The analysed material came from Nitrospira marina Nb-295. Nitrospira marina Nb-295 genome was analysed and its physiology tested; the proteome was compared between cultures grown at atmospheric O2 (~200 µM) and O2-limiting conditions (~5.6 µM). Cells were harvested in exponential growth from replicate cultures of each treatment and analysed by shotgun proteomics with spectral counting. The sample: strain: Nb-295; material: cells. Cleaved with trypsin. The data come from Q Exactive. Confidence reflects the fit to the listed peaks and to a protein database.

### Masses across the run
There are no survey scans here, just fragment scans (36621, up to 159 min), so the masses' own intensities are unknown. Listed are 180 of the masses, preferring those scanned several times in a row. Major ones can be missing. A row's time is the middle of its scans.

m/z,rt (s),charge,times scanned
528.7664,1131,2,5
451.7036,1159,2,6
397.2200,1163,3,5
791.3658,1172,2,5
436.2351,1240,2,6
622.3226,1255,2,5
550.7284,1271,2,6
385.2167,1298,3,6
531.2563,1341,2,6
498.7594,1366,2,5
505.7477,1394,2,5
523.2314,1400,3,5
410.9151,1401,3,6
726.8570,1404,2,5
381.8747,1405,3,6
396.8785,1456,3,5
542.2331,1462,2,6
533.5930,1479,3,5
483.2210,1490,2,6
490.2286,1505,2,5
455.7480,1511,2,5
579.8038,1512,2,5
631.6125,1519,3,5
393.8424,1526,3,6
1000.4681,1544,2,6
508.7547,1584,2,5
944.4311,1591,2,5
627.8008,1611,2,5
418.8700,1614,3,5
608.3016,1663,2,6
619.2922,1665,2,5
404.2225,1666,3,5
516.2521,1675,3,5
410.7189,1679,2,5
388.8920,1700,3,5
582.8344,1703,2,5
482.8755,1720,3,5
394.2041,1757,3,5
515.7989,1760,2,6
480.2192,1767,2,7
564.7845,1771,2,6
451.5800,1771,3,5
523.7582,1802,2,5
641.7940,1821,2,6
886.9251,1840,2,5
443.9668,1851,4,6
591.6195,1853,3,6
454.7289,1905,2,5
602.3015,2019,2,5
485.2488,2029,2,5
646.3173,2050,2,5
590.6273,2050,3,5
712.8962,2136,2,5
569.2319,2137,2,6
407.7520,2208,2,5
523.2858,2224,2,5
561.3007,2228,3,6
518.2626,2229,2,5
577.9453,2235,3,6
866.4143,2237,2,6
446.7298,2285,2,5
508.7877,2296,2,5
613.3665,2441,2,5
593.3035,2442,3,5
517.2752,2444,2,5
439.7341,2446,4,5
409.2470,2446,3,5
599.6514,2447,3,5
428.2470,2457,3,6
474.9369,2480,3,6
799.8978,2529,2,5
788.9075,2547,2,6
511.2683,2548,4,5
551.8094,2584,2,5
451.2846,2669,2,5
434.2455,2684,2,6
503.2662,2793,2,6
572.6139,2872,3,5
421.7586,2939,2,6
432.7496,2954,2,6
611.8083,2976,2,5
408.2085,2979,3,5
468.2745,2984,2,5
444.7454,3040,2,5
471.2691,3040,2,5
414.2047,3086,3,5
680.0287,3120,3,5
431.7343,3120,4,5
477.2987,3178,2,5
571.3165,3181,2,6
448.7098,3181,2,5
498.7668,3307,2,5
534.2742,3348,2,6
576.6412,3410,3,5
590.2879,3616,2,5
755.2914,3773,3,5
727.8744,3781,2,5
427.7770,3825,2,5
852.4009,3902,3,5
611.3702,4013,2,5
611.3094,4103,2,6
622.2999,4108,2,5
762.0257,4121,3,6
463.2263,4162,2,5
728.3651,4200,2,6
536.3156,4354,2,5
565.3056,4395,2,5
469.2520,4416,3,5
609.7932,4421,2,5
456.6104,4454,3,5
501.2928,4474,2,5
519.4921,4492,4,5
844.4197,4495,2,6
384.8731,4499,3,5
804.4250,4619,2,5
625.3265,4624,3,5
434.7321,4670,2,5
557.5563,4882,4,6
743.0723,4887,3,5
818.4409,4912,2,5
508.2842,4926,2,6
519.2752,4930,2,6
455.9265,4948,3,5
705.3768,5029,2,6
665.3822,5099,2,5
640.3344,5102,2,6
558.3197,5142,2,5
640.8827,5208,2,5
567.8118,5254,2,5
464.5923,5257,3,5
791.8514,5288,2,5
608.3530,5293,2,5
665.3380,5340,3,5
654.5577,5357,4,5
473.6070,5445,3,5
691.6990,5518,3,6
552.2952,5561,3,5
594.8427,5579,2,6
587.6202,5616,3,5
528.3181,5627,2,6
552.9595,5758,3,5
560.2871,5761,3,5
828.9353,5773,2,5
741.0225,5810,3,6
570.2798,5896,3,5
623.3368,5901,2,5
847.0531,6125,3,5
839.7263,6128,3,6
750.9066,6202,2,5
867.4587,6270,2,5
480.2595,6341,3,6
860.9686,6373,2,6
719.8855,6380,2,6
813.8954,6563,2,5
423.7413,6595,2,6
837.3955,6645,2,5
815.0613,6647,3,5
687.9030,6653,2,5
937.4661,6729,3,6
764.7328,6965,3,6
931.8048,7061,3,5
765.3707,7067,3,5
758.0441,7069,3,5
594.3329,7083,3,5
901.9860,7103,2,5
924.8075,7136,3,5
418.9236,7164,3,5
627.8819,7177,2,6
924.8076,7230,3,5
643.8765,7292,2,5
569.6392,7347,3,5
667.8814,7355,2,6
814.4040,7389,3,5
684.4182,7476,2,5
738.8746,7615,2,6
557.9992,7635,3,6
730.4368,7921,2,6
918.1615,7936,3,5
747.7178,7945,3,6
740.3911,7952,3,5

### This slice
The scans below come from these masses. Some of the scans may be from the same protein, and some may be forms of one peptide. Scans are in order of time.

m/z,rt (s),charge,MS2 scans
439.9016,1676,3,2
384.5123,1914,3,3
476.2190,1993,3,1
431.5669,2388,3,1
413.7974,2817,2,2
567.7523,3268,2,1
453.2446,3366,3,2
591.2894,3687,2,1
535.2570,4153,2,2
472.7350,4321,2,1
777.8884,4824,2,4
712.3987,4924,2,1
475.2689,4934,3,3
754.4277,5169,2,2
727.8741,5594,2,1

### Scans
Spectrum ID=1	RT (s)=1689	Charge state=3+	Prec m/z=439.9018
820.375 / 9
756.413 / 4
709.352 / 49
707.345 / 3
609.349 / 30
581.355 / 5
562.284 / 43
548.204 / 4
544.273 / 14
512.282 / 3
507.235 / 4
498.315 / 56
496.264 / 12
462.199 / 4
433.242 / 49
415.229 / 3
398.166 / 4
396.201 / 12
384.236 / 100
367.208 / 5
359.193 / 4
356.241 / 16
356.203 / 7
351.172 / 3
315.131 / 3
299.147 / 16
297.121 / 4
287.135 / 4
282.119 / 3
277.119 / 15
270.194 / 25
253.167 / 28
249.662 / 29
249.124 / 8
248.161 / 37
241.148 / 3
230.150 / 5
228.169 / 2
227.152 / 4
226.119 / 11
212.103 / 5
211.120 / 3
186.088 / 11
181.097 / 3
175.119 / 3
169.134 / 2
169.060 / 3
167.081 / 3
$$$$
Match: VR(+14.02)NPQFEGQTK
Confidence: good
Interpreted peaks: 186.09 -> internal GQ | 212.10 -> internal NP | 226.12 -> internal PQ | 230.15 -> y2-18 | 241.15 -> b4^2+ | 248.16 -> y2 | 249.12 -> internal FE-28 | 253.17 -> b2-17 | 270.19 -> b2 | 277.12 -> internal FE | 287.14 -> internal GQT | 297.12 -> internal EGQ-18 | 315.13 -> internal EGQ | 356.24 -> a3 | 359.19 -> y3-17 | 367.21 -> b3-17 | 384.24 -> b3 | 415.23 -> y4-18 | 433.24 -> y4 | 462.20 -> internal QFEG | 544.27 -> y5-18 | 562.28 -> y5 | 581.36 -> a5 | 609.35 -> b5 | 709.35 -> y6 | 756.41 -> b6

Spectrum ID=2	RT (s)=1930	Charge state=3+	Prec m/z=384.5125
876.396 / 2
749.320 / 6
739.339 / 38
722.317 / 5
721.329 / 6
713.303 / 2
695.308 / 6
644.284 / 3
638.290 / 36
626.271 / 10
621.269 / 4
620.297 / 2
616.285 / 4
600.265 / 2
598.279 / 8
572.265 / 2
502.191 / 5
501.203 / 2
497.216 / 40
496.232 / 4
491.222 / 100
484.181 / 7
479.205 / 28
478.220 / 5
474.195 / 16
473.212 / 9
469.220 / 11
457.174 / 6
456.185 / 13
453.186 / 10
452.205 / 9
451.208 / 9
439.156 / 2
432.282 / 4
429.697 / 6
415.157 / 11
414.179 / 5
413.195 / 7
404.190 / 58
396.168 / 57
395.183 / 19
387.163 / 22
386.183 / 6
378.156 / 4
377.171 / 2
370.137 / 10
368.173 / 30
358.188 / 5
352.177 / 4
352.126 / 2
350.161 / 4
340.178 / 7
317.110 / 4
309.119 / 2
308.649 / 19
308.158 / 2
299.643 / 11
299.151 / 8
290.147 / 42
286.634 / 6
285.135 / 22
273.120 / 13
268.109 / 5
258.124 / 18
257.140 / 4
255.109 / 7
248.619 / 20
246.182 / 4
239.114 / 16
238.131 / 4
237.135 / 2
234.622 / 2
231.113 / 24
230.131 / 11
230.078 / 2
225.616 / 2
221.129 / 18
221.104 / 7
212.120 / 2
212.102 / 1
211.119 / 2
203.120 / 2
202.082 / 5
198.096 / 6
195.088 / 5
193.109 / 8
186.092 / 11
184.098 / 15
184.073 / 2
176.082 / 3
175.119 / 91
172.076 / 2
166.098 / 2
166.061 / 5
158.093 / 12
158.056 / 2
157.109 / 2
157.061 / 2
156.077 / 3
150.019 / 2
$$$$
Match: QFHTFSNDR
Confidence: firm
Interpreted peaks: 157.11 -> y1-18 | 158.09 -> y1-17 | 175.12 -> y1 | 184.07 -> internal SN-18 | 198.10 -> b3-18^2+ | 202.08 -> internal SN | 211.12 -> internal HT-28 | 221.10 -> internal HT-18 | 230.08 -> internal ND | 239.11 -> internal HT | 248.62 -> b4-18^2+ | 257.14 -> internal FH-28 | 258.12 -> b2-18 | 273.12 -> y2-17 | 285.14 -> internal FH | 290.15 -> y2 | 317.11 -> internal SND | 386.18 -> y3-18 | 387.16 -> y3-17 | 395.18 -> b3-18 | 396.17 -> b3-17 | 404.19 -> y3 | 413.20 -> b3 | 429.70 -> y7-18^2+ | 473.21 -> y4-18 | 474.20 -> y4-17 | 491.22 -> y4 | 496.23 -> b4-18 | 497.22 -> b4-17 | 621.27 -> y5-17 | 638.29 -> y5 | 644.28 -> b5-17 | 721.33 -> y6-18 | 722.32 -> y6-17 | 739.34 -> y6 | 876.40 -> y7

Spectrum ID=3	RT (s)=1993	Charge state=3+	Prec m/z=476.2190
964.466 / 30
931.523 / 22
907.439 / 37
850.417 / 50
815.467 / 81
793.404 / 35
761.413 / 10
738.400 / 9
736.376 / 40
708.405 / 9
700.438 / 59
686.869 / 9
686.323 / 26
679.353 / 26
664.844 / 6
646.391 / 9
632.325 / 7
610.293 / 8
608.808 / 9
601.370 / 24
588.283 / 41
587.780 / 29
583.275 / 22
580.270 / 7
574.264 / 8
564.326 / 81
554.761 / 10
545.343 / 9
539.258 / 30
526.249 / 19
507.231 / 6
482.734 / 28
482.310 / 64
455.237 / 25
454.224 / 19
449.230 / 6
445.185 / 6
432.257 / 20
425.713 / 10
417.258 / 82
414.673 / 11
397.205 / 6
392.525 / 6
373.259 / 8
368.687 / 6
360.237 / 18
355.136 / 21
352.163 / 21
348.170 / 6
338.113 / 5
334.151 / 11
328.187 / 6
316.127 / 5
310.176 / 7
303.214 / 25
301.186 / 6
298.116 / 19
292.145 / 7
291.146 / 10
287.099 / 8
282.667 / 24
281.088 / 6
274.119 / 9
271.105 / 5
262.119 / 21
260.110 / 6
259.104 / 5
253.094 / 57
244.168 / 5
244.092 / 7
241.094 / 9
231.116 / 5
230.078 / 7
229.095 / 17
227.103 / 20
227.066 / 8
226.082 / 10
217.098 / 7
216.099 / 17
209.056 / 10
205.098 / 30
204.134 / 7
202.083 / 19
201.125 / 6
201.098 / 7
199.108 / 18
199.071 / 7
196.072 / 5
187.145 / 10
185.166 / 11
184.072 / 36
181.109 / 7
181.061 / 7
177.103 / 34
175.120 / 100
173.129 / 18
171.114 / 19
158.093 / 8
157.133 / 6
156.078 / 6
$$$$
Match: AGVLSNGHGNGSGNDA
Confidence: tentative
Interpreted peaks: 368.69 -> b8^2+ | 397.21 -> b9^2+ | 414.67 -> y9^2+ | 454.22 -> b10^2+ | 482.73 -> b11^2+ | 526.25 -> b12^2+ | 554.76 -> b13^2+ | 736.38 -> b8 | 793.40 -> b9 | 907.44 -> b10 | 964.47 -> b11

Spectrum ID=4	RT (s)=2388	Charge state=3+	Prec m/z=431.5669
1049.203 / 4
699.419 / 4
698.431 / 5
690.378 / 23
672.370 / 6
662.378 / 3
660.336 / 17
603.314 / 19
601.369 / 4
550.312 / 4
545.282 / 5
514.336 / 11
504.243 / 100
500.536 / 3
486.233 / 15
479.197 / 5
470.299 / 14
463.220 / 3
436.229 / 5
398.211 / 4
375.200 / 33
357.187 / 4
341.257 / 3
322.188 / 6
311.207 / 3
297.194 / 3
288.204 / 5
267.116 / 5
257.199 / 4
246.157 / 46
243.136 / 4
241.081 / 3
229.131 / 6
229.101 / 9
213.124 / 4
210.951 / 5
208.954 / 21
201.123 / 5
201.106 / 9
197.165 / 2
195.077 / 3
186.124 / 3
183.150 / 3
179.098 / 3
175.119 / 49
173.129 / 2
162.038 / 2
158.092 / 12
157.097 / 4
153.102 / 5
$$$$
Match: KVIEYGVEEAR
Confidence: firm
Interpreted peaks: 157.10 -> internal GV | 158.09 -> y1-17 | 175.12 -> y1 | 179.10 -> y3-18^2+ | 229.13 -> y2-17 | 243.14 -> internal IE | 246.16 -> y2 | 341.26 -> b3 | 357.19 -> y3-18 | 375.20 -> y3 | 463.22 -> internal IEYG | 470.30 -> b4 | 486.23 -> y4-18 | 504.24 -> y4 | 603.31 -> y5 | 660.34 -> y6 | 672.37 -> b6-18

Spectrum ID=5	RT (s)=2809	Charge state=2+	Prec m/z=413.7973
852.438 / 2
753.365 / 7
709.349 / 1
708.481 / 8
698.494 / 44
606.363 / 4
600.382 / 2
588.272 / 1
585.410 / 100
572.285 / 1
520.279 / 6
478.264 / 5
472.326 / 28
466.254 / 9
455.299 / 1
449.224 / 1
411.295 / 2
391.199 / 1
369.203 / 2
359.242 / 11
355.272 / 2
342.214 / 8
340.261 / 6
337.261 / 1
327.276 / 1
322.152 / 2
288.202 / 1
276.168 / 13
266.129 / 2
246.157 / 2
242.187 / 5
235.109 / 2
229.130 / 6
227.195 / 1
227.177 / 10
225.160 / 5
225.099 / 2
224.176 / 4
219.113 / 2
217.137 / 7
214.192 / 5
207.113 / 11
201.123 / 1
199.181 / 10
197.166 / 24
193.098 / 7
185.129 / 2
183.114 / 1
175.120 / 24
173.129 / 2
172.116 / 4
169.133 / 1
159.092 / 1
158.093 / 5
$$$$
Match: KIIILAR
Confidence: firm
Interpreted peaks: 158.09 -> y1-17 | 175.12 -> y1 | 185.13 -> internal LA | 199.18 -> internal II-28 | 214.19 -> a2 | 224.18 -> b2-18 | 225.16 -> b2-17 | 227.18 -> internal II | 229.13 -> y2-17 | 242.19 -> b2 | 246.16 -> y2 | 327.28 -> a3 | 337.26 -> b3-18 | 340.26 -> internal III | 342.21 -> y3-17 | 355.27 -> b3 | 359.24 -> y3 | 411.30 -> internal IILA | 455.30 -> y4-17 | 472.33 -> y4 | 585.41 -> y5 | 698.49 -> y6

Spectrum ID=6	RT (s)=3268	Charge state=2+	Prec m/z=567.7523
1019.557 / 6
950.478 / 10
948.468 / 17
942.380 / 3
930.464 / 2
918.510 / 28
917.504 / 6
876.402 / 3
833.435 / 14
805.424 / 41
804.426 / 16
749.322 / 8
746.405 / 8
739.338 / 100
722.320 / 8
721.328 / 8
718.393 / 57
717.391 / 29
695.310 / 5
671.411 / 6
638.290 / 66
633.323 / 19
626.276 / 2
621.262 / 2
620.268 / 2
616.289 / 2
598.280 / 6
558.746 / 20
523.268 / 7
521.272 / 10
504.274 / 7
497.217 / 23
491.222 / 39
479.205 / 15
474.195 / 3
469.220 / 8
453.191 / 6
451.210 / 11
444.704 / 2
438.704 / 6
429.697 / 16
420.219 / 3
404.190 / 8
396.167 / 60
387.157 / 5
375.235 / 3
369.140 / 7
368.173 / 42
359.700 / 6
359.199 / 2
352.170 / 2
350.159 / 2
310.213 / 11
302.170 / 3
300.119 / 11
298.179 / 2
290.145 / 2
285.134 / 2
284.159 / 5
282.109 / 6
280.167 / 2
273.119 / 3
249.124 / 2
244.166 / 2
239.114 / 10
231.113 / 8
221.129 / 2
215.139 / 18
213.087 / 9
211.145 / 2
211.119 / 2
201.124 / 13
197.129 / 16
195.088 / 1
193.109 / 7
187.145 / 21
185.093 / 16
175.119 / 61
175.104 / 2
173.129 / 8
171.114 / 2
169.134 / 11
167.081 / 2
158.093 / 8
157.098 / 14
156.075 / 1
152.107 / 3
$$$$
Relative to scan 2, this peptide measures about 17.03 Da lighter. Shared peaks include scan 2's y1, y2, y3, y4, y5, y6 and y7. Shifted by that mass: scan 2's b3 to 396.17.
Match: (-17.03)-QFHTFSNDR
Confidence: firm
Interpreted peaks: 158.09 -> y1-17 | 175.12 -> y1 | 211.12 -> internal HT-28 | 221.13 -> internal TF-28 | 231.11 -> a2 | 239.11 -> internal HT | 249.12 -> internal TF | 273.12 -> y2-17 | 285.13 -> internal FH | 290.15 -> y2 | 368.17 -> a3 | 396.17 -> b3 | 404.19 -> y3 | 429.70 -> y7-18^2+ | 438.70 -> y7^2+ | 469.22 -> a4 | 474.20 -> y4-17 | 479.21 -> b4-18 | 491.22 -> y4 | 497.22 -> b4 | 558.75 -> parent-18^2+ | 621.26 -> y5-17 | 626.28 -> b5-18 | 638.29 -> y5 | 721.33 -> y6-18 | 739.34 -> y6 | 876.40 -> y7 | 942.38 -> b8-18

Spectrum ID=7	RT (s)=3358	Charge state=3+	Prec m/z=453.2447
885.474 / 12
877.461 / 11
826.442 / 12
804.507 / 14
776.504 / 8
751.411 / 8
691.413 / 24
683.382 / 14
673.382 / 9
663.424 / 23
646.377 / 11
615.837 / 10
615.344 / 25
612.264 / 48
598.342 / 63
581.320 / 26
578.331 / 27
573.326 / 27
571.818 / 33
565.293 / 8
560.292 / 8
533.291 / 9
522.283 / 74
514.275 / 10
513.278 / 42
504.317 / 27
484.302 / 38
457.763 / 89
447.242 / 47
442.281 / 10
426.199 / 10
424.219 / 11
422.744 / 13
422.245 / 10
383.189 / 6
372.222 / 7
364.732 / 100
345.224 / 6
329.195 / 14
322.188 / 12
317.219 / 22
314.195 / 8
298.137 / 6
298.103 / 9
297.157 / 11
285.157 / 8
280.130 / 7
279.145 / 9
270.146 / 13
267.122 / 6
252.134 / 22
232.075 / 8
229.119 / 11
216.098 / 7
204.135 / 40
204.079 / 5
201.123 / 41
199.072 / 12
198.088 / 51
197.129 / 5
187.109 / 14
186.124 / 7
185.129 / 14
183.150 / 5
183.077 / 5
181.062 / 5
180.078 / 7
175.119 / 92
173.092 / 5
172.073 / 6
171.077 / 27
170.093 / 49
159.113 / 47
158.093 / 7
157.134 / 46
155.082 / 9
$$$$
Match: QSVEADINGLRR
Confidence: good
Interpreted peaks: 158.09 -> y1-17 | 159.11 -> internal SV-28 | 172.07 -> internal NG | 175.12 -> y1 | 187.11 -> internal SV | 198.09 -> b2-18 | 199.07 -> b2-17 | 201.12 -> internal VE-28 | 216.10 -> b2 | 229.12 -> internal VE | 285.16 -> internal ING | 297.16 -> b3-18 | 298.14 -> b3-17 | 314.20 -> y2-17 | 364.73 -> y6^2+ | 422.25 -> y7^2+ | 426.20 -> b4-18 | 447.24 -> parent-18^3+ | 457.76 -> y8^2+ | 484.30 -> y4-17 | 513.28 -> y9-18^2+ | 522.28 -> y9^2+ | 571.82 -> y10^2+ | 598.34 -> y5-17 | 612.26 -> b6-18

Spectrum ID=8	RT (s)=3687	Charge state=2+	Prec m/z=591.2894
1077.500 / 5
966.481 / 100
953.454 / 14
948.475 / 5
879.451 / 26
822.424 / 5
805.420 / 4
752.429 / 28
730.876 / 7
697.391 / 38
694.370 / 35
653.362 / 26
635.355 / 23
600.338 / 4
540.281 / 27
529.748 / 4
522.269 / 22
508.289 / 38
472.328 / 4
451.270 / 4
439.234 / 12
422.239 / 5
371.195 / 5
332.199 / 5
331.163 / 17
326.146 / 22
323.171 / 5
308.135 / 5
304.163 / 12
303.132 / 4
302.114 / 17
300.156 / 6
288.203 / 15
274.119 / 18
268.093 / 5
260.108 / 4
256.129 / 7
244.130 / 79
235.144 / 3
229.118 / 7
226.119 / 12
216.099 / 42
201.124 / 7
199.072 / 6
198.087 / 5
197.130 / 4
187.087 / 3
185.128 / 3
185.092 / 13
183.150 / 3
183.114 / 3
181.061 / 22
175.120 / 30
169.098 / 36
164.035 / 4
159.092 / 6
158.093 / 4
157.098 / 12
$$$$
Match: SQSGQWGYLR
Confidence: firm
Interpreted peaks: 158.09 -> y1-17 | 159.09 -> imm W | 175.12 -> y1 | 198.09 -> b2-18 | 199.07 -> b2-17 | 216.10 -> b2 | 288.20 -> y2 | 303.13 -> b3 | 451.27 -> y3 | 508.29 -> y4 | 694.37 -> y5 | 822.42 -> y6 | 879.45 -> y7 | 948.48 -> y8-18 | 966.48 -> y8

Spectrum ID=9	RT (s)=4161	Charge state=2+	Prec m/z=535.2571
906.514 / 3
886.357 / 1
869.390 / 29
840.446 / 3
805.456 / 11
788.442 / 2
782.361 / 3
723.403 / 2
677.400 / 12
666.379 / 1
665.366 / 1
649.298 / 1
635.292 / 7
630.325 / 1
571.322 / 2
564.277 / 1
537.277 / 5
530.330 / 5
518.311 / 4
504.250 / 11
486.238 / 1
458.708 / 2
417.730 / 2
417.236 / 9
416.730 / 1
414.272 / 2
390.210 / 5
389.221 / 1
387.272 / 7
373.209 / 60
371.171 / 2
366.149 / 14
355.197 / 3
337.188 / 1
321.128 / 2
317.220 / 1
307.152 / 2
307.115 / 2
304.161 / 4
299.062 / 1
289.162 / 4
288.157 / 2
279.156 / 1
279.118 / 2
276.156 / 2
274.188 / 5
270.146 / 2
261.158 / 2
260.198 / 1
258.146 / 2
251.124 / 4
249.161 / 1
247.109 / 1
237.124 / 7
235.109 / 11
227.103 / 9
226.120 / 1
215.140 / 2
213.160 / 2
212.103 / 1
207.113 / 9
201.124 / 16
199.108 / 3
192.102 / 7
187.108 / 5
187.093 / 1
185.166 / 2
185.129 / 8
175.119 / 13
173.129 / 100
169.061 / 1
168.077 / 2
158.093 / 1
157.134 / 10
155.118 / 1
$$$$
Match: TVSFMMPEK
Confidence: firm
Interpreted peaks: 173.13 -> a2 | 187.11 -> internal VS | 199.11 -> internal PE-28 | 201.12 -> b2 | 207.11 -> internal SF-28 | 227.10 -> internal PE | 235.11 -> internal SF | 251.12 -> internal FM-28 | 258.15 -> y2-18 | 270.15 -> b3-18 | 276.16 -> y2 | 279.12 -> internal FM | 288.16 -> b3 | 355.20 -> y3-18 | 366.15 -> internal SFM | 373.21 -> y3 | 486.24 -> y4-18 | 504.25 -> y4 | 635.29 -> y5 | 782.36 -> y6 | 869.39 -> y7

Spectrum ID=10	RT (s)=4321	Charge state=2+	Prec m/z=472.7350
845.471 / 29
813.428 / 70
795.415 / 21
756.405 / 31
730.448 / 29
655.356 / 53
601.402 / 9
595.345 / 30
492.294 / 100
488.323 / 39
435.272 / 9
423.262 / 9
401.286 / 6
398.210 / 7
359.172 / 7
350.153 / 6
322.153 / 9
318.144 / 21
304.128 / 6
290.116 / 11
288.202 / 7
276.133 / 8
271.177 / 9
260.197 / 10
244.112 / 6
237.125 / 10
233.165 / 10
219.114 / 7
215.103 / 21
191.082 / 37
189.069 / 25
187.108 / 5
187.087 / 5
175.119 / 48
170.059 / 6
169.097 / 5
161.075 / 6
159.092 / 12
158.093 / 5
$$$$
Match: MGTYGFLR
Confidence: firm
Interpreted peaks: 158.09 -> y1-17 | 161.08 -> a2 | 175.12 -> y1 | 189.07 -> b2 | 271.18 -> y2-17 | 288.20 -> y2 | 290.12 -> b3 | 398.21 -> y7-18^2+ | 435.27 -> y3 | 492.29 -> y4 | 655.36 -> y5 | 756.41 -> y6 | 795.42 -> y7-18 | 813.43 -> y7

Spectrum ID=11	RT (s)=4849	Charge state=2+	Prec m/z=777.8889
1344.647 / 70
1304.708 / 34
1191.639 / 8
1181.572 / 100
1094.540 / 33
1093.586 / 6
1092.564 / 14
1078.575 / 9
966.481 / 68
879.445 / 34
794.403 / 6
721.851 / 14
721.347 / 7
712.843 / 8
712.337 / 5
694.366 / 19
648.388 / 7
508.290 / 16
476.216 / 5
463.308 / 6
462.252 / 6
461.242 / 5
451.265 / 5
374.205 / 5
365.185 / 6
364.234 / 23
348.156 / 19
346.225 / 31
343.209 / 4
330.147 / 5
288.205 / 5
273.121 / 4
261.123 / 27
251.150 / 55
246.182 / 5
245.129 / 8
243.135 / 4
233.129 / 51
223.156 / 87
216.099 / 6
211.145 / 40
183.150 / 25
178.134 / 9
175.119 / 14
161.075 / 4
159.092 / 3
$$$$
Against scan 8, this peptide measures about 373.20 Da heavier. Shared peaks include that scan's y1, y2, y3, y4, y5, y7 and y8.
Match: LPYSQSGQWGYLR
Confidence: firm
Interpreted peaks: 159.09 -> imm W | 175.12 -> y1 | 183.15 -> a2 | 211.15 -> b2 | 216.10 -> internal SQ | 233.13 -> internal PY-28 | 261.12 -> internal PY | 273.12 -> internal QSG | 288.21 -> y2 | 330.15 -> internal PYS-18 | 348.16 -> internal PYS | 374.21 -> b3 | 451.27 -> y3 | 461.24 -> b4 | 476.22 -> internal PYSQ | 508.29 -> y4 | 694.37 -> y5 | 712.34 -> y12-18^2+ | 712.84 -> y12-17^2+ | 721.35 -> y12^2+ | 879.45 -> y7 | 966.48 -> y8 | 1094.54 -> y9 | 1181.57 -> y10 | 1344.65 -> y11

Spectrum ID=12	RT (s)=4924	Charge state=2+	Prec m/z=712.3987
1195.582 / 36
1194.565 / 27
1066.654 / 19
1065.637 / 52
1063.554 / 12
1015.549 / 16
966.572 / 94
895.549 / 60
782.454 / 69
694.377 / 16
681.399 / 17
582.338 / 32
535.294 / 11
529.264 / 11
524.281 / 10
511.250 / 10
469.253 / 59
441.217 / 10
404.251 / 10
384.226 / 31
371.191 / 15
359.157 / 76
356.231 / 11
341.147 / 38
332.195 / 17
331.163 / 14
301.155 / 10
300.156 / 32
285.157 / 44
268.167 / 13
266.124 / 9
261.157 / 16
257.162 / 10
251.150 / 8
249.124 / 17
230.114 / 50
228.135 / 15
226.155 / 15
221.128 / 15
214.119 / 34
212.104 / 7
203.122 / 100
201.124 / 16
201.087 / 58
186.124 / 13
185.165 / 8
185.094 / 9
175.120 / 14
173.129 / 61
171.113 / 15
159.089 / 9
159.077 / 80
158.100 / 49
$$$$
Match: SAAEVALTVLHAGGK
Confidence: firm
Interpreted peaks: 159.08 -> b2 | 171.11 -> internal VA | 173.13 -> internal TV-28 | 186.12 -> y2-18 | 201.09 -> internal AE | 201.12 -> internal TV | 212.10 -> b3-18 | 230.11 -> b3 | 251.15 -> internal LH | 261.16 -> y3 | 266.12 -> internal HAG | 300.16 -> internal AEV | 331.16 -> a4 | 332.20 -> y4 | 341.15 -> b4-18 | 359.16 -> b4 | 371.19 -> internal AAEV | 469.25 -> y5 | 511.25 -> b6-18 | 529.26 -> b6 | 582.34 -> y6 | 782.45 -> y8 | 966.57 -> y10 | 1065.64 -> y11

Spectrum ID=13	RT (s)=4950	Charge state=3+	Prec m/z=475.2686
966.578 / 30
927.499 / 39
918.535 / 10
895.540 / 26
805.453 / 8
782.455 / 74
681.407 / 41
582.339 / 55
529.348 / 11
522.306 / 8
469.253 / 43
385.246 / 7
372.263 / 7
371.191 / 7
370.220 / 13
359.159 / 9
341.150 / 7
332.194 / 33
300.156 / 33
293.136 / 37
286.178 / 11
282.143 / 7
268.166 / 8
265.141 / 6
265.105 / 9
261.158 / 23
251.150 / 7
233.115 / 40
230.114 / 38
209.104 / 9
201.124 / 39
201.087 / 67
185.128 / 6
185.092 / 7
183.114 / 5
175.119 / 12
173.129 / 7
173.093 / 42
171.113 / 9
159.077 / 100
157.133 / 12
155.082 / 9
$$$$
Same neutral mass as scan 12, in a different charge state and at about the same time. Shared peaks include that scan's b3, b4, y3, y4, y5, y6, y8 and y10.
Match: SAAEVALTVLHAGGK
Confidence: firm
Interpreted peaks: 157.13 -> internal AL-28 | 159.08 -> b2 | 171.11 -> internal VA | 173.09 -> internal AE-28 | 173.13 -> internal TV-28 | 183.11 -> internal TV-18 | 185.13 -> internal AL | 201.09 -> internal AE | 201.12 -> internal TV | 209.10 -> internal HA | 230.11 -> b3 | 251.15 -> internal LH | 261.16 -> y3 | 268.17 -> internal ALT-18 | 286.18 -> internal ALT | 300.16 -> internal AEV | 332.19 -> y4 | 341.15 -> b4-18 | 359.16 -> b4 | 371.19 -> internal AAEV | 385.25 -> internal VALT | 469.25 -> y5 | 582.34 -> y6 | 681.41 -> y7 | 782.46 -> y8 | 895.54 -> y9 | 966.58 -> y10

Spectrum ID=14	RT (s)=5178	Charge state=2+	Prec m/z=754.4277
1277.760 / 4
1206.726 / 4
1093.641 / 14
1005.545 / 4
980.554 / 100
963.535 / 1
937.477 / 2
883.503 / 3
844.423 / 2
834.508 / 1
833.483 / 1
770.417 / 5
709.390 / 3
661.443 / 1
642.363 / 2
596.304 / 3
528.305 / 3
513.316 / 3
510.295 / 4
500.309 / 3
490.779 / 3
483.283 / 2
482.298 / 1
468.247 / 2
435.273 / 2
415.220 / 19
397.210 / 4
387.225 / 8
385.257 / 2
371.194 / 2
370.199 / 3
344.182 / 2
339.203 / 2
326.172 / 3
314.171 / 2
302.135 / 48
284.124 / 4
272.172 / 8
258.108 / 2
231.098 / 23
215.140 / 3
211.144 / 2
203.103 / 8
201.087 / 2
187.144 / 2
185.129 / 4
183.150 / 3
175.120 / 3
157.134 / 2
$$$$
Match: TEAILPIQEQIPR
Confidence: firm
Interpreted peaks: 157.13 -> internal AI-28 | 175.12 -> y1 | 183.15 -> internal LP-28 | 185.13 -> internal AI | 201.09 -> internal EA | 203.10 -> a2 | 211.14 -> internal LP | 231.10 -> b2 | 258.11 -> internal QE | 272.17 -> y2 | 284.12 -> b3-18 | 302.14 -> b3 | 314.17 -> internal EAI | 339.20 -> internal PIQ | 371.19 -> internal IQE | 385.26 -> y3 | 387.23 -> a4 | 397.21 -> b4-18 | 415.22 -> b4 | 468.25 -> internal PIQE | 490.78 -> y8^2+ | 500.31 -> a5 | 510.30 -> b5-18 | 513.32 -> y4 | 528.31 -> b5 | 596.30 -> internal PIQEQ | 642.36 -> y5 | 709.39 -> internal PIQEQI | 770.42 -> y6 | 883.50 -> y7 | 963.54 -> y8-17 | 980.55 -> y8 | 1093.64 -> y9 | 1206.73 -> y10 | 1277.76 -> y11

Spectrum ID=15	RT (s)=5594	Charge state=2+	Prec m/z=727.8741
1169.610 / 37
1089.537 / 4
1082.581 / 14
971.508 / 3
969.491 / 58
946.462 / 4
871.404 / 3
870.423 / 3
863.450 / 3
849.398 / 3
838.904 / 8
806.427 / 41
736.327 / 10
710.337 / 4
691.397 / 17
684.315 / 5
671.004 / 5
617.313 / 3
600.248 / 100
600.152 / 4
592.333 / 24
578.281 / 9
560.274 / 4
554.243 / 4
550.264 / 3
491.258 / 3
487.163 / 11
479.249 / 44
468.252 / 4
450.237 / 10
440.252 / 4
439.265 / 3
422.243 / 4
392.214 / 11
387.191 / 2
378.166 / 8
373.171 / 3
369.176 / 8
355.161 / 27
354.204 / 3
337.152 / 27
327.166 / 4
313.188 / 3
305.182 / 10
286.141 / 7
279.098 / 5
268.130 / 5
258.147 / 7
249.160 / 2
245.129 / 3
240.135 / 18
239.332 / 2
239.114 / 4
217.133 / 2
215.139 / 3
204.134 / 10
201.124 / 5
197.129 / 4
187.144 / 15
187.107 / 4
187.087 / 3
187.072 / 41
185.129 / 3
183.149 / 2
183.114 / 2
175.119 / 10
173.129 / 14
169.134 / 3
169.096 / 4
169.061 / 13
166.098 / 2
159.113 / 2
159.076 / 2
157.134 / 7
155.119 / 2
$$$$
Match: unassigned

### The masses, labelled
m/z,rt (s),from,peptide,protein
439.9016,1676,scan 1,VR(+14.02)NPQFEGQTK,gyrB
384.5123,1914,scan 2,QFHTFSNDR,Plastocyanin-like domain-containing protein (A0A0K2GHG0)
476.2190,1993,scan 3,AGVLSNGHGNGSGNDA (only a guess),"Putative Sulfite reductase, contains SirA-like domain (Modular protein) (D8PAC5), if the peptide is right"
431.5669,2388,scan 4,KVIEYGVEEAR,clpC
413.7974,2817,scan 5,KIIILAR,clpC
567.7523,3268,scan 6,(-17.03)-QFHTFSNDR,Plastocyanin-like domain-containing protein (A0A0K2GHG0)
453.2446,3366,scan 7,QSVEADINGLRR,"KRT10 of Homo sapiens (or a close relative), a contaminant"
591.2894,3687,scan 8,SQSGQWGYLR,Plastocyanin-like domain-containing protein (A0A0K2GHG0)
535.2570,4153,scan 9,TVSFMMPEK,Plastocyanin-like domain-containing protein (A0A0K2GHG0)
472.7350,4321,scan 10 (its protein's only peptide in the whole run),MGTYGFLR,nuoM (rests on one peptide)
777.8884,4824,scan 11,LPYSQSGQWGYLR,Plastocyanin-like domain-containing protein (A0A0K2GHG0)
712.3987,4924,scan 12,SAAEVALTVLHAGGK,gyrB
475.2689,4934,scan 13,SAAEVALTVLHAGGK,gyrB
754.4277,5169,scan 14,TEAILPIQEQIPR,nusA
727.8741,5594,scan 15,unlabelled,-

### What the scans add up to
- Scans 1, 12 and 13: 2 peptides of DNA gyrase subunit B (gyrB, A0A0K2G792, Nitrospira moscoviensis). These scans cover residues 98-112 and 335-345 of its 822 residues.
- Scans 2, 6, 8, 9 and 11: 4 peptides of Plastocyanin-like domain-containing protein (NITMOv2_3660, A0A0K2GHG0, Nitrospira moscoviensis). These scans cover residues 279-287, 1041-1049 and 1566-1578 of its 1614 residues.
- Scans 4 and 5: 2 peptides of Negative regulator of genetic competence ClpC/MecB (clpC, A0A0K2GD33, Nitrospira moscoviensis). These scans cover residues 11-17 and 87-97 of its 808 residues.